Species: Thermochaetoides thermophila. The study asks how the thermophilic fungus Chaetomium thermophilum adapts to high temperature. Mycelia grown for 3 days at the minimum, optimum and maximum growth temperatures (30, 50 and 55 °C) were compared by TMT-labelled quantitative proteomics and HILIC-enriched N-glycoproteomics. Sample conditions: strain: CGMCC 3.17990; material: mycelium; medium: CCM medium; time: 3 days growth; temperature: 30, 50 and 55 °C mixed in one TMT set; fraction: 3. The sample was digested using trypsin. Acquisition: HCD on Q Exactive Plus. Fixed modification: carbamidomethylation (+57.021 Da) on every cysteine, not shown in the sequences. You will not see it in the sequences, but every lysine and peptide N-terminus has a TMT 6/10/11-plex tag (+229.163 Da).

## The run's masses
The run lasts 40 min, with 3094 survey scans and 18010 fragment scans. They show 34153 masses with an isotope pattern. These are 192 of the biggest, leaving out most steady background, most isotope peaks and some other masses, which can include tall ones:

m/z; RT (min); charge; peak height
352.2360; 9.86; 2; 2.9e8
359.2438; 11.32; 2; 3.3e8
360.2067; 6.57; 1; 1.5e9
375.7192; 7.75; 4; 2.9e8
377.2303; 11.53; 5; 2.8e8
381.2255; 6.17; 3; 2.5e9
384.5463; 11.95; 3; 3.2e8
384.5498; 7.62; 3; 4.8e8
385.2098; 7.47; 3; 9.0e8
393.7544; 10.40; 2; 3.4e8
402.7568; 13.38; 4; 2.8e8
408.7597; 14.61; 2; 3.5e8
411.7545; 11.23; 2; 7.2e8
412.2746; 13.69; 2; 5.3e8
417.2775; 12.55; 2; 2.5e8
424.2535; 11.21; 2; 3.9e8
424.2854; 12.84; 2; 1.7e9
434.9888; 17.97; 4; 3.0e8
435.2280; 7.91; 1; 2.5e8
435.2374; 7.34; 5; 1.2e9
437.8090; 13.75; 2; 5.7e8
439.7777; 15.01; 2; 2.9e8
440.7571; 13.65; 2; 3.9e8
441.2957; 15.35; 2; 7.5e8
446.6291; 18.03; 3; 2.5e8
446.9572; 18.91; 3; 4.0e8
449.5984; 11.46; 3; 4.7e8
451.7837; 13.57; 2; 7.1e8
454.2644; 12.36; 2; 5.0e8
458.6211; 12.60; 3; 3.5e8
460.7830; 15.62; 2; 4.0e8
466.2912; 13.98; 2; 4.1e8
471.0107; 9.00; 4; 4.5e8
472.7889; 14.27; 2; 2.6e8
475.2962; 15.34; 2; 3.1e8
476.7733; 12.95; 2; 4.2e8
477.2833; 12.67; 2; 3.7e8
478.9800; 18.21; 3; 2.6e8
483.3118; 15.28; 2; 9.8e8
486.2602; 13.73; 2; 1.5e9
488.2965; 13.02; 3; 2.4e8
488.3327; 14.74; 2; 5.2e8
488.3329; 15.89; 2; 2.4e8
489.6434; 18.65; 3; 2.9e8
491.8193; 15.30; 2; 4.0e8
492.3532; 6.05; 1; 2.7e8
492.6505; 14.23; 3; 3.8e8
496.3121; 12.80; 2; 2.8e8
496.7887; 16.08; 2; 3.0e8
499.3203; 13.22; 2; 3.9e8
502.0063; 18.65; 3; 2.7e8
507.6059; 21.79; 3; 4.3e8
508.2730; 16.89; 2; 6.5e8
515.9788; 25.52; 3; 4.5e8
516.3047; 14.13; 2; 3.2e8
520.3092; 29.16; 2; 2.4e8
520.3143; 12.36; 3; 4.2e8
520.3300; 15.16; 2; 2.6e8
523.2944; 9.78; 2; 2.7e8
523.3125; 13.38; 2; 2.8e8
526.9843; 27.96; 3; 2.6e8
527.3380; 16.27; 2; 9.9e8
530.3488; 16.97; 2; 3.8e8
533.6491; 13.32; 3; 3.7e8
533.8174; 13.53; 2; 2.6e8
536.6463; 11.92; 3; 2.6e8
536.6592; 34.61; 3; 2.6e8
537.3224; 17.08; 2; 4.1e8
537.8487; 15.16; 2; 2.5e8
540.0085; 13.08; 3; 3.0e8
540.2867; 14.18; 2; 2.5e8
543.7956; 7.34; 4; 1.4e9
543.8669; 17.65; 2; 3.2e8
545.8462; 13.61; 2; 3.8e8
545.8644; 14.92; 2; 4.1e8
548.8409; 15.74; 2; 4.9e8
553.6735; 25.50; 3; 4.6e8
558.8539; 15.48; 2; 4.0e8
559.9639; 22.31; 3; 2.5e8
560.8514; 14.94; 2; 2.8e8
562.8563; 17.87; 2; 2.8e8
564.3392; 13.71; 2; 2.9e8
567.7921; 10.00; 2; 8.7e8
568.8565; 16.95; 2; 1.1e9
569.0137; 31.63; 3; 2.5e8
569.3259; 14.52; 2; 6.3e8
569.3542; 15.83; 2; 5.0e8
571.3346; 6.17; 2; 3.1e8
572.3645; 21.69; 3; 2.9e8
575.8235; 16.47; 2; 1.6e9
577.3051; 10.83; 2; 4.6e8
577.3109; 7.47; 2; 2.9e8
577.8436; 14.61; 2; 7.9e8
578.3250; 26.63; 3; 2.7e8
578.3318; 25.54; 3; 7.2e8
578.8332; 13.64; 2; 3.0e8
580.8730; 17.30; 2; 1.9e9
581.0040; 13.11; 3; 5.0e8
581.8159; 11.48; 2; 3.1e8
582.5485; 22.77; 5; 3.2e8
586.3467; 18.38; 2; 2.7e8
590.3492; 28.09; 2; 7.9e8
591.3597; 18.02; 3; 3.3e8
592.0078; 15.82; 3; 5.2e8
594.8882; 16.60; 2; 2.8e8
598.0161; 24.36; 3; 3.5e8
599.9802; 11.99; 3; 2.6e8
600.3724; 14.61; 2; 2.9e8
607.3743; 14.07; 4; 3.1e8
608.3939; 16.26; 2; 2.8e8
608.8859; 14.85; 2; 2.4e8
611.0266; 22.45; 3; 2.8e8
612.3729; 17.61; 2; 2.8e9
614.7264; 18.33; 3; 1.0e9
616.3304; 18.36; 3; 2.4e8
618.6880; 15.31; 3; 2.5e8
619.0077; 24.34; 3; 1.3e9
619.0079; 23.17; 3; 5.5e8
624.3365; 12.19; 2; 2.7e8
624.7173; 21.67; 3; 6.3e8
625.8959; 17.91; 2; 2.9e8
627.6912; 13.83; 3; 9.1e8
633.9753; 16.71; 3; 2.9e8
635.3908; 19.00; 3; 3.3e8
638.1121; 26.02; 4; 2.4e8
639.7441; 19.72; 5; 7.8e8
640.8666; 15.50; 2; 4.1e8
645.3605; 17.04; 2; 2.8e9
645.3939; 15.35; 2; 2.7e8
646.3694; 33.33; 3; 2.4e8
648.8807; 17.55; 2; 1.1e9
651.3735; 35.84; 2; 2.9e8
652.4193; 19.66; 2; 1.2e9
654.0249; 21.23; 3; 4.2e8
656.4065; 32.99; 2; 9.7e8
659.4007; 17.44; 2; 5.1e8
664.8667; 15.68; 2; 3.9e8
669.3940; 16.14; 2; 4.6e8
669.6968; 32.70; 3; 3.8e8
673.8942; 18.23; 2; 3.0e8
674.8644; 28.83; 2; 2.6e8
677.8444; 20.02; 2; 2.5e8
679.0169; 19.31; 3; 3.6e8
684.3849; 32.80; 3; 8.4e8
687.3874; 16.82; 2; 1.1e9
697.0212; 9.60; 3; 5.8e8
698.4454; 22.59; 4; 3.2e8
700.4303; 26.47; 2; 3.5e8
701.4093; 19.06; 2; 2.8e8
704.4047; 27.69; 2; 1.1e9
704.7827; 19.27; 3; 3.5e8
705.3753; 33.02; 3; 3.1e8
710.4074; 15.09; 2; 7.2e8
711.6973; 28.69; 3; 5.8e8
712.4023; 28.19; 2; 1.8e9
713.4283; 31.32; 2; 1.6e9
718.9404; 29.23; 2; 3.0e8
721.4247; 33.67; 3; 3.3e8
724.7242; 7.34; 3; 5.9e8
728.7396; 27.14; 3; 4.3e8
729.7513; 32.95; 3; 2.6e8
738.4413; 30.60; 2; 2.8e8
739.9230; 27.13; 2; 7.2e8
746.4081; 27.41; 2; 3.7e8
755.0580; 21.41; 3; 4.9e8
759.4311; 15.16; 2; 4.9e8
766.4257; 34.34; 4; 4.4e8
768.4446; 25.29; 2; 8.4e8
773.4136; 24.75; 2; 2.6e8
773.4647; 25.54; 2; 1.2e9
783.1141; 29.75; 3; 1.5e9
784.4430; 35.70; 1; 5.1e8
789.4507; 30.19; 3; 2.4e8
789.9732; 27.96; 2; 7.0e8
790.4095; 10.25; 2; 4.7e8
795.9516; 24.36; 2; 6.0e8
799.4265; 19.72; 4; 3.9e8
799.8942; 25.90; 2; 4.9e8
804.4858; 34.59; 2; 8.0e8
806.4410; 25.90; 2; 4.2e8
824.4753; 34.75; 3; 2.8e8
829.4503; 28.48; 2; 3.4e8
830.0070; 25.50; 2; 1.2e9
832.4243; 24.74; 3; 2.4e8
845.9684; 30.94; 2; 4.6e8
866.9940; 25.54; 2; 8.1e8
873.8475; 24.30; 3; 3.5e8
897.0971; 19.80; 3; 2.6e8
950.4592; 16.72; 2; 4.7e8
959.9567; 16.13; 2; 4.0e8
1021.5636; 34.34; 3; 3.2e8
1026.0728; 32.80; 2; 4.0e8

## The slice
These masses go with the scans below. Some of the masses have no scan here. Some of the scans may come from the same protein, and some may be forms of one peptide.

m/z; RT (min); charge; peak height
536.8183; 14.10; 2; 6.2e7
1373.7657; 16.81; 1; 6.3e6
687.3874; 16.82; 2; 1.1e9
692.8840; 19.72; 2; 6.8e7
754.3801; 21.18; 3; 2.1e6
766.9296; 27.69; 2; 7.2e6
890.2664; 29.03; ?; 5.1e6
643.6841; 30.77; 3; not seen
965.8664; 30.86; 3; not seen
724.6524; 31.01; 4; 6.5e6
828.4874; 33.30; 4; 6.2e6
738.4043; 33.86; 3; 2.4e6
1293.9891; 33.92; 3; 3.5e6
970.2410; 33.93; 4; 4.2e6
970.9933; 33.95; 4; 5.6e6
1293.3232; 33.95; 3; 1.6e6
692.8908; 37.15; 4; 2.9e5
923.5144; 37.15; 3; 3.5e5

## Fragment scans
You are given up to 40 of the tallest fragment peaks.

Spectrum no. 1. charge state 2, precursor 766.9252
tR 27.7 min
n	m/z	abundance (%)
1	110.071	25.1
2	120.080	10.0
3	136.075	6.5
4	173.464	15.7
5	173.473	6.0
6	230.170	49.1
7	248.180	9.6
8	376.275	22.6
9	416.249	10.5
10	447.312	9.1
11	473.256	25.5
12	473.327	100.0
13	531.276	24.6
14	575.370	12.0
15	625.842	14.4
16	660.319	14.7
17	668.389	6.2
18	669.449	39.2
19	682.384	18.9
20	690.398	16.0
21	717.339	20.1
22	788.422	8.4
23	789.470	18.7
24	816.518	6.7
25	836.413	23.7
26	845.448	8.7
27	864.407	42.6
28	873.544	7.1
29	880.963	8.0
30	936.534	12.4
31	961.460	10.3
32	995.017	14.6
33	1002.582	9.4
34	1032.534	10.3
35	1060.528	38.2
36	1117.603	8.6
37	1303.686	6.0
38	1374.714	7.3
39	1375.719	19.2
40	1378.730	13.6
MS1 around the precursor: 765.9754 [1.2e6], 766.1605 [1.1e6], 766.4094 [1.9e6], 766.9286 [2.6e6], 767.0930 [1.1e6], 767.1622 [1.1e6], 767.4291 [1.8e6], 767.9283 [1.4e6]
Annotation: Imm-F (120.080); whole tag (230.170); y1 (376.275); b1 (416.249); y2 (473.327); b2 (531.276); b3 (660.319); y4 (669.449); b4 (717.339); y5 (816.518); a5 (836.413); b5 (864.407); y6 (873.544); b6 (961.460); y7 (1002.582); a7 (1032.534); b7 (1060.528); y8 (1117.603)
Proposed peptide: WDEGFPVPK 99%

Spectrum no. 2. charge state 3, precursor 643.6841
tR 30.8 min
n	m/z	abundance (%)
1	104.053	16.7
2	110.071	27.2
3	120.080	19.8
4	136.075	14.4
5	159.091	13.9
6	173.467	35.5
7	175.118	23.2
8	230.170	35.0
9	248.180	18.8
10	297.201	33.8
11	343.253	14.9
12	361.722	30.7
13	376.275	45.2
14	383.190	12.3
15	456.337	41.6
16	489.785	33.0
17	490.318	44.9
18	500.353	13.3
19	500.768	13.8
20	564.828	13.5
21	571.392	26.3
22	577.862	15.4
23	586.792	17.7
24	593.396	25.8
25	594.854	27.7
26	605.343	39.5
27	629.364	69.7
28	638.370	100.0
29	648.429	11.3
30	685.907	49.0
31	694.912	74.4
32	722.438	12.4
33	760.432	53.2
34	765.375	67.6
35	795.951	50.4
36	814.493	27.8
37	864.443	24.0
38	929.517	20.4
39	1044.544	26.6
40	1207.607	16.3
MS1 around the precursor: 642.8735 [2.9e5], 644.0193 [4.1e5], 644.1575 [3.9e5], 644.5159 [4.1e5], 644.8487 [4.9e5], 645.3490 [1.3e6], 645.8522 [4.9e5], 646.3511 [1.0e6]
Annotation: Imm-H (110.071); Imm-Y (136.075); Imm-W (159.091); y1 (175.118); whole tag (230.170); b3^2 (297.201); b1 (343.253); b4^2 (361.722); b2 (456.337); y4 (500.353); b6^2 (500.768); y5 (571.392); b8^2 (586.792); b3 (593.396); b4 (722.438); y7 (814.493); y8 (929.517); y9 (1044.544); y10 (1207.607)
Proposed peptide: LLHEYDDGWALVIR 99%

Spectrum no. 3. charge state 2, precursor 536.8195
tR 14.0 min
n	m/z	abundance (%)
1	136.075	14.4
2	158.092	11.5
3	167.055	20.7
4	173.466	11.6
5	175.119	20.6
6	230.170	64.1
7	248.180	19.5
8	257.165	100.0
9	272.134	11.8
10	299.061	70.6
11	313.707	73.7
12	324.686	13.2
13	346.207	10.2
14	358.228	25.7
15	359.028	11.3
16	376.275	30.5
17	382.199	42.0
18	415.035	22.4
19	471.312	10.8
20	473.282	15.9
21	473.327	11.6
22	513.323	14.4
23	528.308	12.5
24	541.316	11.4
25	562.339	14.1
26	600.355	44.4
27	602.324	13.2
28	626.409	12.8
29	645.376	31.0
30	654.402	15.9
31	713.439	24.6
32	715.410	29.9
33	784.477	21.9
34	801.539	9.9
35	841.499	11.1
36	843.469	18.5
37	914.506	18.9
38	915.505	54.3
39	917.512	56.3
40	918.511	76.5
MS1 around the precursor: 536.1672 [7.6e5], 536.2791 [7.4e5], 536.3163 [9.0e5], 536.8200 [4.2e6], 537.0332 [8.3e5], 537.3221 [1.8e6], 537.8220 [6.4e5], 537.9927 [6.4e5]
Annotation: y1-NH3 (158.092); y1 (175.119); whole tag (230.170); y3-NH3 (272.134); b1 (358.228); b2 (471.312); y5 (473.282); parent-NH3^2 (528.308); b3 (600.355); y6 (602.324); b4 (713.439); y7 (715.410); b5 (784.477); b6 (841.499)
Proposed peptide: QIEIAGGR 99%

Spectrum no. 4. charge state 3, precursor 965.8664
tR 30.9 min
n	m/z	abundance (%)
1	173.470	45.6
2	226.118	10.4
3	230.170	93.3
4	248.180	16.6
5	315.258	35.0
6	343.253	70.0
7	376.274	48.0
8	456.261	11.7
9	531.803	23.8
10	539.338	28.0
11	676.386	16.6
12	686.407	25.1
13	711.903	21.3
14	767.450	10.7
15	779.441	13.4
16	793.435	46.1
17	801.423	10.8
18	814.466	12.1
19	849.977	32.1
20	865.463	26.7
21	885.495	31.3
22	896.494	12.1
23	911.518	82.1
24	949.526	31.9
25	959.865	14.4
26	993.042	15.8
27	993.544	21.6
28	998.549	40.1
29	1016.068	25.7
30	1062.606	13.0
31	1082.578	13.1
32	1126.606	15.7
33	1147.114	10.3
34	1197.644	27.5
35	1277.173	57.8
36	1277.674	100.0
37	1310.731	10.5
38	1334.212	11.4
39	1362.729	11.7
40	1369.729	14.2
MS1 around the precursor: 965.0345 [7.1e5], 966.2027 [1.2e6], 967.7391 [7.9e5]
Annotation: PQ internal (226.118); whole tag (230.170); a1 (315.258); b1 (343.253); y1 (376.274); y5^2 (456.261); y2 (539.338); b7^2 (676.386); y3 (686.407); b8^2 (711.903); b9^2 (793.435); y4 (814.466); b10^2 (849.977); b5 (865.463); b11^2 (885.495); y5 (911.518); b12^2 (949.526); parent-H2O^3 (959.865); b13^2 (993.042); b13^2 13C (993.544); y6 (998.549); y13^2 (1016.068); y7 (1126.606); y15^2 (1147.114); y8 (1197.644); y17^2 (1277.173); y17^2 13C (1277.674); y9 (1310.731)
Proposed peptide: LPYFDKEAYLAQSPQFYK 99%

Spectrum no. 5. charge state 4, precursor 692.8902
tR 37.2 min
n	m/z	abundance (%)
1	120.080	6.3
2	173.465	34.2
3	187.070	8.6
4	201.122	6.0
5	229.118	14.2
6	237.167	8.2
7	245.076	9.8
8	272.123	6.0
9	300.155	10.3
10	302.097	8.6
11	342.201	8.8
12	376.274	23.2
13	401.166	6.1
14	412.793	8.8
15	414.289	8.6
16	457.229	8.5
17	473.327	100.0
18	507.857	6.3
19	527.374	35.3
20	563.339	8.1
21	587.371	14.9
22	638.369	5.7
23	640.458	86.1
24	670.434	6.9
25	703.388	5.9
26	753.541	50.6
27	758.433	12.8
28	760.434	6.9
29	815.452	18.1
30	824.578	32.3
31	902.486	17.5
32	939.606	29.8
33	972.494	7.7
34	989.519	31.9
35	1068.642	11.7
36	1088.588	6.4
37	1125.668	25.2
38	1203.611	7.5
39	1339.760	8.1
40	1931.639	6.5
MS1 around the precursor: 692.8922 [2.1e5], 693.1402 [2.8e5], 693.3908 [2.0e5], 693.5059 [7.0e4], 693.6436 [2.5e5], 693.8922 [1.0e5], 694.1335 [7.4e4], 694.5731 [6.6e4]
Annotation: AD internal (187.070); DL-CO internal (201.122); DL internal (229.118); y2^2 (237.167); DE internal (245.076); GVD internal (272.123); LAD internal (300.155); DEG internal (302.097); DLL internal (342.201); y1 (376.274); DEGV internal (401.166); b2 (414.289); DLLD internal (457.229); y2 (473.327); b3 (527.374); y3 (587.371); b4 (640.458); b5 (753.541); y5 (758.433); y6 (815.452); b6 (824.578); y7 (902.486); b7 (939.606); y8-NH3 (972.494); y8 (989.519); b8 (1068.642); y9 (1088.588); b9 (1125.668); y10 (1203.611); b11 (1339.760)
Proposed peptide: LALLLADEGVDLLDVSSGGNNPK 99%

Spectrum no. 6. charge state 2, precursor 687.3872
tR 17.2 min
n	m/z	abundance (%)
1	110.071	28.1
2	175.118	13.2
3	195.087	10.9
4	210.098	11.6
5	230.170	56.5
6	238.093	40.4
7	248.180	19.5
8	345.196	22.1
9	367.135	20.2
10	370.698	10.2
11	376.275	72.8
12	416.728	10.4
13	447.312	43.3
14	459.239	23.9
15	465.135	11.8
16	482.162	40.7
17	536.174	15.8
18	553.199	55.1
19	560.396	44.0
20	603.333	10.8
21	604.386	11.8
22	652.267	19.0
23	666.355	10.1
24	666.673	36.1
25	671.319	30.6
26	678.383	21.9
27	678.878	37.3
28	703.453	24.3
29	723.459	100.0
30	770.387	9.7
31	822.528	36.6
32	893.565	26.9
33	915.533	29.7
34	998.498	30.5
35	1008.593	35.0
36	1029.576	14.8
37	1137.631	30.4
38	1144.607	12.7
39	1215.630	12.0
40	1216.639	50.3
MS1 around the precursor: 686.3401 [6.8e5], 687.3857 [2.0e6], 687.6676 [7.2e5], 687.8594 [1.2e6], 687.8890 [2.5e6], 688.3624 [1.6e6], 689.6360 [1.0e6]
Annotation: whole tag (230.170); b1 (345.196); y1 (376.275); b2 (459.239); y3 (604.386); b4 (671.319); parent-H2O^2 (678.383); parent-NH3^2 (678.878); y4 (703.453); b5 (770.387); y6 (915.533); b7 (998.498); y7 (1029.576)
Proposed peptide: DNPDVLDK 99%

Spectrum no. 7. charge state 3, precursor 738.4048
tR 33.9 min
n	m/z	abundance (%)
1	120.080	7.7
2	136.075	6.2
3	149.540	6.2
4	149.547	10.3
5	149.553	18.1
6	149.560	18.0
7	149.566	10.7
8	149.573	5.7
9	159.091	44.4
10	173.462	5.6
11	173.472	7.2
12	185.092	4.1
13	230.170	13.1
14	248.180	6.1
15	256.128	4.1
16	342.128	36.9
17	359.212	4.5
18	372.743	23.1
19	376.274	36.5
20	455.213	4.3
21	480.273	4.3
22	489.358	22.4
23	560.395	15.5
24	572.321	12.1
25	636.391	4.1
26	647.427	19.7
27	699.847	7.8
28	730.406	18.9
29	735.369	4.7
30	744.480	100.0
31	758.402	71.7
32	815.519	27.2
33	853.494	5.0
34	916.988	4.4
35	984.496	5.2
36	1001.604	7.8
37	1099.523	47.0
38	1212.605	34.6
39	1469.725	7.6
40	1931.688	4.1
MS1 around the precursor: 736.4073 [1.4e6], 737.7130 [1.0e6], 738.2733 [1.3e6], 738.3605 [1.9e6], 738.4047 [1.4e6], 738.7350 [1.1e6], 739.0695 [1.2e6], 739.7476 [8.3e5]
Annotation: Imm-W (159.091); PS internal (185.092); whole tag (230.170); APS internal (256.128); PED internal (342.128); b1 (359.212); y5^2 (372.743); y1 (376.274); PEDL internal (455.213); y2 (489.358); y3 (560.395); b4 (572.321); y4 (647.427); a5 (730.406); y5 (744.480); b5 (758.402); y6 (815.519); b7 (984.496); y7 (1001.604); b8 (1099.523); b9 (1212.605); b11 (1469.725)
Proposed peptide: EVGGWPEDLWAPSALK 99%

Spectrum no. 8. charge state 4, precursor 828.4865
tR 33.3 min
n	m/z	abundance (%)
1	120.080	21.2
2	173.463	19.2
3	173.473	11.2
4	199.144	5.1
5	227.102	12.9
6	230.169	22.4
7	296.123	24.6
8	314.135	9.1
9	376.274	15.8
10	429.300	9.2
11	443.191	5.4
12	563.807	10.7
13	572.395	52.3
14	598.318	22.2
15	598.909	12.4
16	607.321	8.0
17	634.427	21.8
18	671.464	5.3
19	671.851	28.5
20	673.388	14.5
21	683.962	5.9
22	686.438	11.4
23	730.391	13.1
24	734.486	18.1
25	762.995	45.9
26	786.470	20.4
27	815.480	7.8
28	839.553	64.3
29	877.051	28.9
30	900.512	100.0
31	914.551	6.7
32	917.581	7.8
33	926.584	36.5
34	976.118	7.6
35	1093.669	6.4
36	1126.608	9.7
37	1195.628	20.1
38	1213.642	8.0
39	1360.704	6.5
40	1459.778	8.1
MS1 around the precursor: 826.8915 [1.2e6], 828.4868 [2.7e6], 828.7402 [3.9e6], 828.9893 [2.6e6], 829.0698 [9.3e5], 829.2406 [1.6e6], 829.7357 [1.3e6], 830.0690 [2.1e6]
Annotation: Imm-F (120.080); VV internal (199.144); PE internal (227.102); whole tag (230.169); PES-H2O internal (296.123); PES internal (314.135); y1 (376.274); AK internal (429.300); y3 (572.395); y7^2 (598.909); y8^2 (634.427); y4 (671.464); b4 (673.388); y9^2 (683.962); y10^2 (734.486); y11^2 (762.995); b5 (786.470); y6 (839.553); y13^2 (877.051); b6 (900.512); y14-H2O^2 (917.581); y14^2 (926.584); y15^2 (976.118); b8 (1126.608); b9-H2O (1195.628); b9 (1213.642); b10 (1360.704); b11 (1459.778)
Proposed peptide: WIGSINPESFVVVEGTVAKPAVPVK 98%

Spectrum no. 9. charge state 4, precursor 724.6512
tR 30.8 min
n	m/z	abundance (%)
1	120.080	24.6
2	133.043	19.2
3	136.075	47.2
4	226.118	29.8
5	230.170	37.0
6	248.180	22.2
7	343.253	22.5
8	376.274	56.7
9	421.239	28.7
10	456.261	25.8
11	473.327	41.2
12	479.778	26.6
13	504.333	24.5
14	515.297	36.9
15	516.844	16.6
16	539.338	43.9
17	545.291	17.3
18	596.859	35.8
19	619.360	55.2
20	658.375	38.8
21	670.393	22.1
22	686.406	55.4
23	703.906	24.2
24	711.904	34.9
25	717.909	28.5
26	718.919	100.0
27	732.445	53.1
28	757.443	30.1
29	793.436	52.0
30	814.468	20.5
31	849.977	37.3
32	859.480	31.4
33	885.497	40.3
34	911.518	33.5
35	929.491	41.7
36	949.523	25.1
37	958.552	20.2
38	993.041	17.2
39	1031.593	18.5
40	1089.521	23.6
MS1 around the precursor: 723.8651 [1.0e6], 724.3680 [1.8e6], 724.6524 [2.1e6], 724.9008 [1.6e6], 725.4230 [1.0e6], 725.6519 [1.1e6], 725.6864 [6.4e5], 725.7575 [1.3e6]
The same neutral mass as scan 4, at another charge and at about the same time. The peaks in common include scan 4's b12^2, b13^2, y1, y2, y3, y4, y5 and y5^2.
Annotation: Imm-F (120.080); Imm-Y (136.075); whole tag (230.170); b1 (343.253); y1 (376.274); y5^2 (456.261); y2 (539.338); y3 (686.406); b8^2 (711.904); b9^2 (793.436); y4 (814.468); b10^2 (849.977); b11^2 (885.497); y5 (911.518); b12^2 (949.523); b13^2 (993.041)
Proposed peptide: LPYFDKEAYLAQSPQFYK 99%

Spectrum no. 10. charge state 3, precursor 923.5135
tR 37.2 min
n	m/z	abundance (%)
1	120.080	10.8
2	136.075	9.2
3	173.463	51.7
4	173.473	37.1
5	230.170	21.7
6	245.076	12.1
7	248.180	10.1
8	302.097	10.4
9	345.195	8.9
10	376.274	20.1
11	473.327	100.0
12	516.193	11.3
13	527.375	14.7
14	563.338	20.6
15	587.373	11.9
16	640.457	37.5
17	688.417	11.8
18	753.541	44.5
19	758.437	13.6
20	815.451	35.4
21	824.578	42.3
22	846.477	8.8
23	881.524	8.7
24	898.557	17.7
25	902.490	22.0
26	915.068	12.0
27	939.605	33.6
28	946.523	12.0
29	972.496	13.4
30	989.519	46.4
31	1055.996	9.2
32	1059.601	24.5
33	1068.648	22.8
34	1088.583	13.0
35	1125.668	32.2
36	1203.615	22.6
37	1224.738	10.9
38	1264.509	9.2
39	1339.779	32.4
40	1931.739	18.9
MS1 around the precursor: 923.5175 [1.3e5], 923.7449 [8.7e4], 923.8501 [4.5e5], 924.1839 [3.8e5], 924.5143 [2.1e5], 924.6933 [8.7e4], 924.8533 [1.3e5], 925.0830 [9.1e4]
The same neutral mass as scan 5, at another charge and at about the same time. Recurring here: scan 5's y2, y3, y5, y6, y7, y8, y9 and y10.
Annotation: whole tag (230.170); DE internal (245.076); DEG internal (302.097); y1 (376.274); y2 (473.327); b3 (527.375); y3 (587.373); b4 (640.457); b5 (753.541); y5 (758.437); y6 (815.451); b6 (824.578); y7 (902.490); b7 (939.605); y8-NH3 (972.496); y8 (989.519); b8 (1068.648); y9 (1088.583); b9 (1125.668); y10 (1203.615); b10 (1224.738)
Proposed peptide: LALLLADEGVDLLDVSSGGNNPK 99%

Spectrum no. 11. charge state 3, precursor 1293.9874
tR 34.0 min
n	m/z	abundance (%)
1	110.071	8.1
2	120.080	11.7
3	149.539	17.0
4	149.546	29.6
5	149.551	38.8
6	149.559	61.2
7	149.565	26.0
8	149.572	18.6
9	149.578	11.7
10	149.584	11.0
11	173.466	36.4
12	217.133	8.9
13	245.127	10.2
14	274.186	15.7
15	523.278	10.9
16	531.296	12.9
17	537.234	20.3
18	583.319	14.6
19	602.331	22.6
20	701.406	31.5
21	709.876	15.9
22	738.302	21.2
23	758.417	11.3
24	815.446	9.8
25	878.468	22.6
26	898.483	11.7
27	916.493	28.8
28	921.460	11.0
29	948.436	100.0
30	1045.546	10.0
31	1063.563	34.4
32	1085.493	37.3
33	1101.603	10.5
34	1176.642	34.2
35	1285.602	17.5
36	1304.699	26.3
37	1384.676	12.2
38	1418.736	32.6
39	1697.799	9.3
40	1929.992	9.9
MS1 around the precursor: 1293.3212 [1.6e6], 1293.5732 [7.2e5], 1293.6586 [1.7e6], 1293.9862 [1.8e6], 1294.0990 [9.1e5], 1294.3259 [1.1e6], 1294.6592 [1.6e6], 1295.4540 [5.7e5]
Annotation: Imm-H (110.071); Imm-F (120.080); y2-NH3 (245.127); b3 (531.296); PFYE internal (537.234); b4 (602.331); b5 (701.406); y7 (738.302); b6 (758.417); b7 (815.446); b8-H2O (898.483); b8 (916.493); y9 (948.436); b9-H2O (1045.546); b9 (1063.563); y10 (1085.493); b10 (1176.642); y12 (1285.602); b11 (1304.699); y13 (1384.676); b12 (1418.736); y16 (1697.799)
Proposed peptide: ATEAVGGTFIQNPFYELLGQQVTVHPIGGACMSR isolated at M+2 85%

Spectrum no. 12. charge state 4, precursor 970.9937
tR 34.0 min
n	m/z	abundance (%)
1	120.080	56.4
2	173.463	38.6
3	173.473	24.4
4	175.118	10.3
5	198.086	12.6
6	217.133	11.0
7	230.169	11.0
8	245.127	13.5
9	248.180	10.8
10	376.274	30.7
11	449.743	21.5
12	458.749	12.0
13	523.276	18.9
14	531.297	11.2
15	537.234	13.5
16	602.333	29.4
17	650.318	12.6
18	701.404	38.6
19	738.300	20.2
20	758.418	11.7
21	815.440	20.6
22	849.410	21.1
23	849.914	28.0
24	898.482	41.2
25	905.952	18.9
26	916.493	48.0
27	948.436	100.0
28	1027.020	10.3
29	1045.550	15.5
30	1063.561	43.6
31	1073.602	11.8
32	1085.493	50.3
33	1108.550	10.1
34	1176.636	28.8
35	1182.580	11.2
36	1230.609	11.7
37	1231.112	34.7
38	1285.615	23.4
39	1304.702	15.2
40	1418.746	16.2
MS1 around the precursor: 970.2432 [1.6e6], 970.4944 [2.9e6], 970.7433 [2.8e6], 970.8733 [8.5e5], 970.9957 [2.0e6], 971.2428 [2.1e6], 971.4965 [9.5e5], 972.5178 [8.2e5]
Annotation: Imm-F (120.080); y1 (175.118); whole tag (230.169); y2-NH3 (245.127); b3 (531.297); PFYE internal (537.234); b4 (602.333); PFYEL internal (650.318); b5 (701.404); y7 (738.300); b6 (758.418); b7 (815.440); y16^2 (849.410); y16^2 13C (849.914); b8-H2O (898.482); y17^2 (905.952); b8 (916.493); y9 (948.436); y19^2 (1027.020); b9-H2O (1045.550); b9 (1063.561); y10 (1085.493); y20^2 (1108.550); b10 (1176.636); y22^2 (1230.609); y22^2 13C (1231.112); y12 (1285.615); b11 (1304.702); b12 (1418.746)
Proposed peptide: ATEAVGGTFIQNPFYELLGQQVTVHPIGGACMSR isolated at M+3 98%

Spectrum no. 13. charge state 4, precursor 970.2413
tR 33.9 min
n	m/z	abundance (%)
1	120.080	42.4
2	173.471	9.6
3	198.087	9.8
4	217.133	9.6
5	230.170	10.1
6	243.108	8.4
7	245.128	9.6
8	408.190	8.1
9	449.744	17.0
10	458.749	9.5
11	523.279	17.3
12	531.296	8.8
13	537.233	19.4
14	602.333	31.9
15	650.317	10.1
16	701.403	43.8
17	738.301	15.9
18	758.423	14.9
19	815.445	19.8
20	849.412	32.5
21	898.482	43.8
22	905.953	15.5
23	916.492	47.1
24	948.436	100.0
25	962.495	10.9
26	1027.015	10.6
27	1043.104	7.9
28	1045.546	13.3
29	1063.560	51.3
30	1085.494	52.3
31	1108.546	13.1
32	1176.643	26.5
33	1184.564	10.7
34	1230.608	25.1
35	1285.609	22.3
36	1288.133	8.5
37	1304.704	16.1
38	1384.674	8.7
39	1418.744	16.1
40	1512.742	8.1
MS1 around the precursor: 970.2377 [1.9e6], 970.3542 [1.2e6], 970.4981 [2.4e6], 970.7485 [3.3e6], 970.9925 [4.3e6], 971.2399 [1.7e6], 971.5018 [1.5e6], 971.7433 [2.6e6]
Annotation: Imm-F (120.080); PF-CO internal (217.133); whole tag (230.170); QN internal (243.108); PF internal (245.128); PFY internal (408.190); b3 (531.296); PFYE internal (537.233); b4 (602.333); PFYEL internal (650.317); b5 (701.403); y7 (738.301); b6 (758.423); b7 (815.445); y16^2 (849.412); b8-H2O (898.482); y17^2 (905.953); b8 (916.492); y9 (948.436); y18^2 (962.495); y19^2 (1027.015); b9-H2O (1045.546); b9 (1063.560); y10 (1085.494); y20^2 (1108.546); b10 (1176.643); y11 (1184.564); y22^2 (1230.608); y12 (1285.609); b11 (1304.704); y13 (1384.674); b12 (1418.744); y14 (1512.742)
Proposed peptide: ATEAVGGTFIQNPFYELLGQQVTVHPIGGACMSR 99%

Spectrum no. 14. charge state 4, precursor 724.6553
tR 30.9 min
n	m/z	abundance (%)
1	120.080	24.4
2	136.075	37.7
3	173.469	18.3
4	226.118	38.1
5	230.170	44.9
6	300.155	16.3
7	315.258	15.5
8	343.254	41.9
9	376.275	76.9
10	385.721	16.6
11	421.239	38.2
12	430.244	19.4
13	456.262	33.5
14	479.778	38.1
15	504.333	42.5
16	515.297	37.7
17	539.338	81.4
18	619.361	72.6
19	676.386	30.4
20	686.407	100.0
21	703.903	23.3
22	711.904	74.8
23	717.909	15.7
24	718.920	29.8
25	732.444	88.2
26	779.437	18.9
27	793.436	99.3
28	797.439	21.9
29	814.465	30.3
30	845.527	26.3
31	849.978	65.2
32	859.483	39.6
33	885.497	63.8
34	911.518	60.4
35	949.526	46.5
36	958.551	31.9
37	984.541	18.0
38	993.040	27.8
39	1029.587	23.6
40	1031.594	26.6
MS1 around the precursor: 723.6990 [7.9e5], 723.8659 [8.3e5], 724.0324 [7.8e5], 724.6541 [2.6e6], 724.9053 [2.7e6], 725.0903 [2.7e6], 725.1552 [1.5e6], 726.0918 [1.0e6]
Same neutral mass as scan 4, at another charge and at about the same time. Recurring here: scan 4's b12^2, b13^2, y1, y2, y3, y4, y5 and y5^2.
Annotation: Imm-F (120.080); Imm-Y (136.075); PQ internal (226.118); whole tag (230.170); a1 (315.258); b1 (343.254); y1 (376.275); y5^2 (456.262); y2 (539.338); b7^2 (676.386); y3 (686.407); b8^2 (711.904); b9^2 (793.436); y4-NH3 (797.439); y4 (814.465); b10^2 (849.978); b11^2 (885.497); y5 (911.518); b12^2 (949.526); b13^2 (993.040)
Proposed peptide: LPYFDKEAYLAQSPQFYK 90%

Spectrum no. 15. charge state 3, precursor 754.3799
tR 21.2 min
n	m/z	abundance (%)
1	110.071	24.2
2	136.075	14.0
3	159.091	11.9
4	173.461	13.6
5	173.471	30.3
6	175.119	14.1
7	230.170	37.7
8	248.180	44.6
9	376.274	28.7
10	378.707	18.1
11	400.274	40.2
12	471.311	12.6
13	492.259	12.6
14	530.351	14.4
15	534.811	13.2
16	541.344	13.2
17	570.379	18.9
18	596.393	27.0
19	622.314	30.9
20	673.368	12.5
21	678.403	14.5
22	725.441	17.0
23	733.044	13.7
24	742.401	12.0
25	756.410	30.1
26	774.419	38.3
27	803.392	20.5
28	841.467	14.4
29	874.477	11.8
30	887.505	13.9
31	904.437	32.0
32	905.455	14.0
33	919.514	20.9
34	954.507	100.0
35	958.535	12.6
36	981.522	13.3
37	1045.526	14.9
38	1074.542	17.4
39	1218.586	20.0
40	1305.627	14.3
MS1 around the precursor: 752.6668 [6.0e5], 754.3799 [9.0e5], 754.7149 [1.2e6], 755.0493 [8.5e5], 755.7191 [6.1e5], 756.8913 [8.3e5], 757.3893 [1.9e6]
Annotation: Imm-H (110.071); Imm-Y (136.075); y1 (175.119); whole tag (230.170); b2 (400.274); y4 (492.259); y5-CH4SO (541.344); b4 (596.393); y6-CH4SO (678.403); b5 (725.441); parent-CH4SO^3 (733.044); y6 (742.401); y7-CH4SO (841.467); b8 (954.507); y9-CH4SO (1045.526)
Proposed peptide: GLPVEGGDPTGM(+15.99)YHLIM(+15.99)GR 90%
Probably co-isolated: DQSITIASGSGLTEEEIQR, charge 3, m/z 755.06; its peaks: b4 (673.368); b5 (774.419); y6 (803.392); b6 (887.505); y7 (904.437); b7 (958.535); y9 (1074.542); y11 (1218.586); y12 (1305.627)

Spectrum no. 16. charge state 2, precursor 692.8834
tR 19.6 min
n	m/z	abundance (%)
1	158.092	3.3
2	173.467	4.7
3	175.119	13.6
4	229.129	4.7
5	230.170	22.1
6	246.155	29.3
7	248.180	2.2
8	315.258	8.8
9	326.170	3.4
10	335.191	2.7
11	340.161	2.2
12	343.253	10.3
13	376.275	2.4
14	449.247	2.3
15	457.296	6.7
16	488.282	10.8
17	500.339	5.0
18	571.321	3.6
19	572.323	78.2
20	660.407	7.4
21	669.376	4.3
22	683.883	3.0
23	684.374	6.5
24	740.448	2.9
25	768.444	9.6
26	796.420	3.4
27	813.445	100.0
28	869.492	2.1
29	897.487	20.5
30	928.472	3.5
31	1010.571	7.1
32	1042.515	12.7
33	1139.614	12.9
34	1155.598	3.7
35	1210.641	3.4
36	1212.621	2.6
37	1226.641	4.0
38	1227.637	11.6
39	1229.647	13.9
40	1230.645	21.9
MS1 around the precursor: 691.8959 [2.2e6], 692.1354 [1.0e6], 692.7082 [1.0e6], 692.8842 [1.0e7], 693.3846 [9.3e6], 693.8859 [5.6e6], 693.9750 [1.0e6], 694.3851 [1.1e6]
Annotation: y1-NH3 (158.092); y1 (175.119); y2-NH3 (229.129); whole tag (230.170); y2 (246.155); a1 (315.258); PVE internal (326.170); b1 (343.253); b2 (457.296); y4 (488.282); b3 (572.323); b4 (669.376); parent-H2O^2 (683.883); parent-NH3^2 (684.374); a5 (740.448); b5 (768.444); y7-NH3 (796.420); y7 (813.445); a6 (869.492); b6 (897.487); y8 (928.472); b7 (1010.571); y9 (1042.515); b8 (1139.614); b9 (1210.641)
Proposed peptide: INDPVELEAR 99%

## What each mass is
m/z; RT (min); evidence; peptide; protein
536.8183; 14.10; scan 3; QIEIAGGR; Probable aspartate--tRNA ligase, cytoplasmic (G0S1S7)
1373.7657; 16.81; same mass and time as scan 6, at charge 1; DNPDVLDK; Cholesterol oxidase (G0S7F7)
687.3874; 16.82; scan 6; DNPDVLDK; Cholesterol oxidase (G0S7F7)
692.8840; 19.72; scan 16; INDPVELEAR; Probable aspartate--tRNA ligase, cytoplasmic (G0S1S7)
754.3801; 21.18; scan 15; GLPVEGGDPTGM(+15.99)YHLIM(+15.99)GR; Cholesterol oxidase (G0S7F7)
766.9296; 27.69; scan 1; WDEGFPVPK; NADH:flavin oxidoreductase/NADH oxidase N-terminal domain-containing protein (G0SDS9)
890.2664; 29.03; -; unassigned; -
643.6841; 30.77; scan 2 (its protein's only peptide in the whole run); LLHEYDDGWALVIR; SH3 domain-containing protein (G0S7A8) (rests on one peptide)
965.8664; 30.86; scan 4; LPYFDKEAYLAQSPQFYK; Probable aspartate--tRNA ligase, cytoplasmic (G0S1S7)
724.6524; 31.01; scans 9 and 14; LPYFDKEAYLAQSPQFYK; Probable aspartate--tRNA ligase, cytoplasmic (G0S1S7)
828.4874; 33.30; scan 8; WIGSINPESFVVVEGTVAKPAVPVK; Probable aspartate--tRNA ligase, cytoplasmic (G0S1S7)
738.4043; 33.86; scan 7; EVGGWPEDLWAPSALK; NADH:flavin oxidoreductase/NADH oxidase N-terminal domain-containing protein (G0SDS9)
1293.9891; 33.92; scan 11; ATEAVGGTFIQNPFYELLGQQVTVHPIGGACMSR isolated at M+2; Cholesterol oxidase (G0S7F7)
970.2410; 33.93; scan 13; ATEAVGGTFIQNPFYELLGQQVTVHPIGGACMSR; Cholesterol oxidase (G0S7F7)
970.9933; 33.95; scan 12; ATEAVGGTFIQNPFYELLGQQVTVHPIGGACMSR isolated at M+3; Cholesterol oxidase (G0S7F7)
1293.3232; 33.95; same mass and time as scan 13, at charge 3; ATEAVGGTFIQNPFYELLGQQVTVHPIGGACMSR; Cholesterol oxidase (G0S7F7)
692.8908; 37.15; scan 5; LALLLADEGVDLLDVSSGGNNPK; NADH:flavin oxidoreductase/NADH oxidase N-terminal domain-containing protein (G0SDS9)
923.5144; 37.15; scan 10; LALLLADEGVDLLDVSSGGNNPK; NADH:flavin oxidoreductase/NADH oxidase N-terminal domain-containing protein (G0SDS9)

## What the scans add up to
- Scans 1, 5, 7 and 10: 3 peptides of NADH:flavin oxidoreductase/NADH oxidase N-terminal domain-containing protein (CTHT_0052870, G0SDS9, Chaetomium thermophilum). These scans cover residues 164-188 and 297-319 of its 419 residues.
- Scans 3, 4, 8, 9, 14 and 16: 4 peptides of Probable aspartate--tRNA ligase, cytoplasmic (CTHT_0014660, G0S1S7, Chaetomium thermophilum). These scans cover residues 173-197, 325-350 and 526-535 of its 598 residues.
- Scans 6, 11, 12, 13 and 15: 3 peptides of Cholesterol oxidase (CTHT_0027980, G0S7F7, Chaetomium thermophilum). These scans cover residues 183-201, 241-248 and 588-621 of its 1364 residues.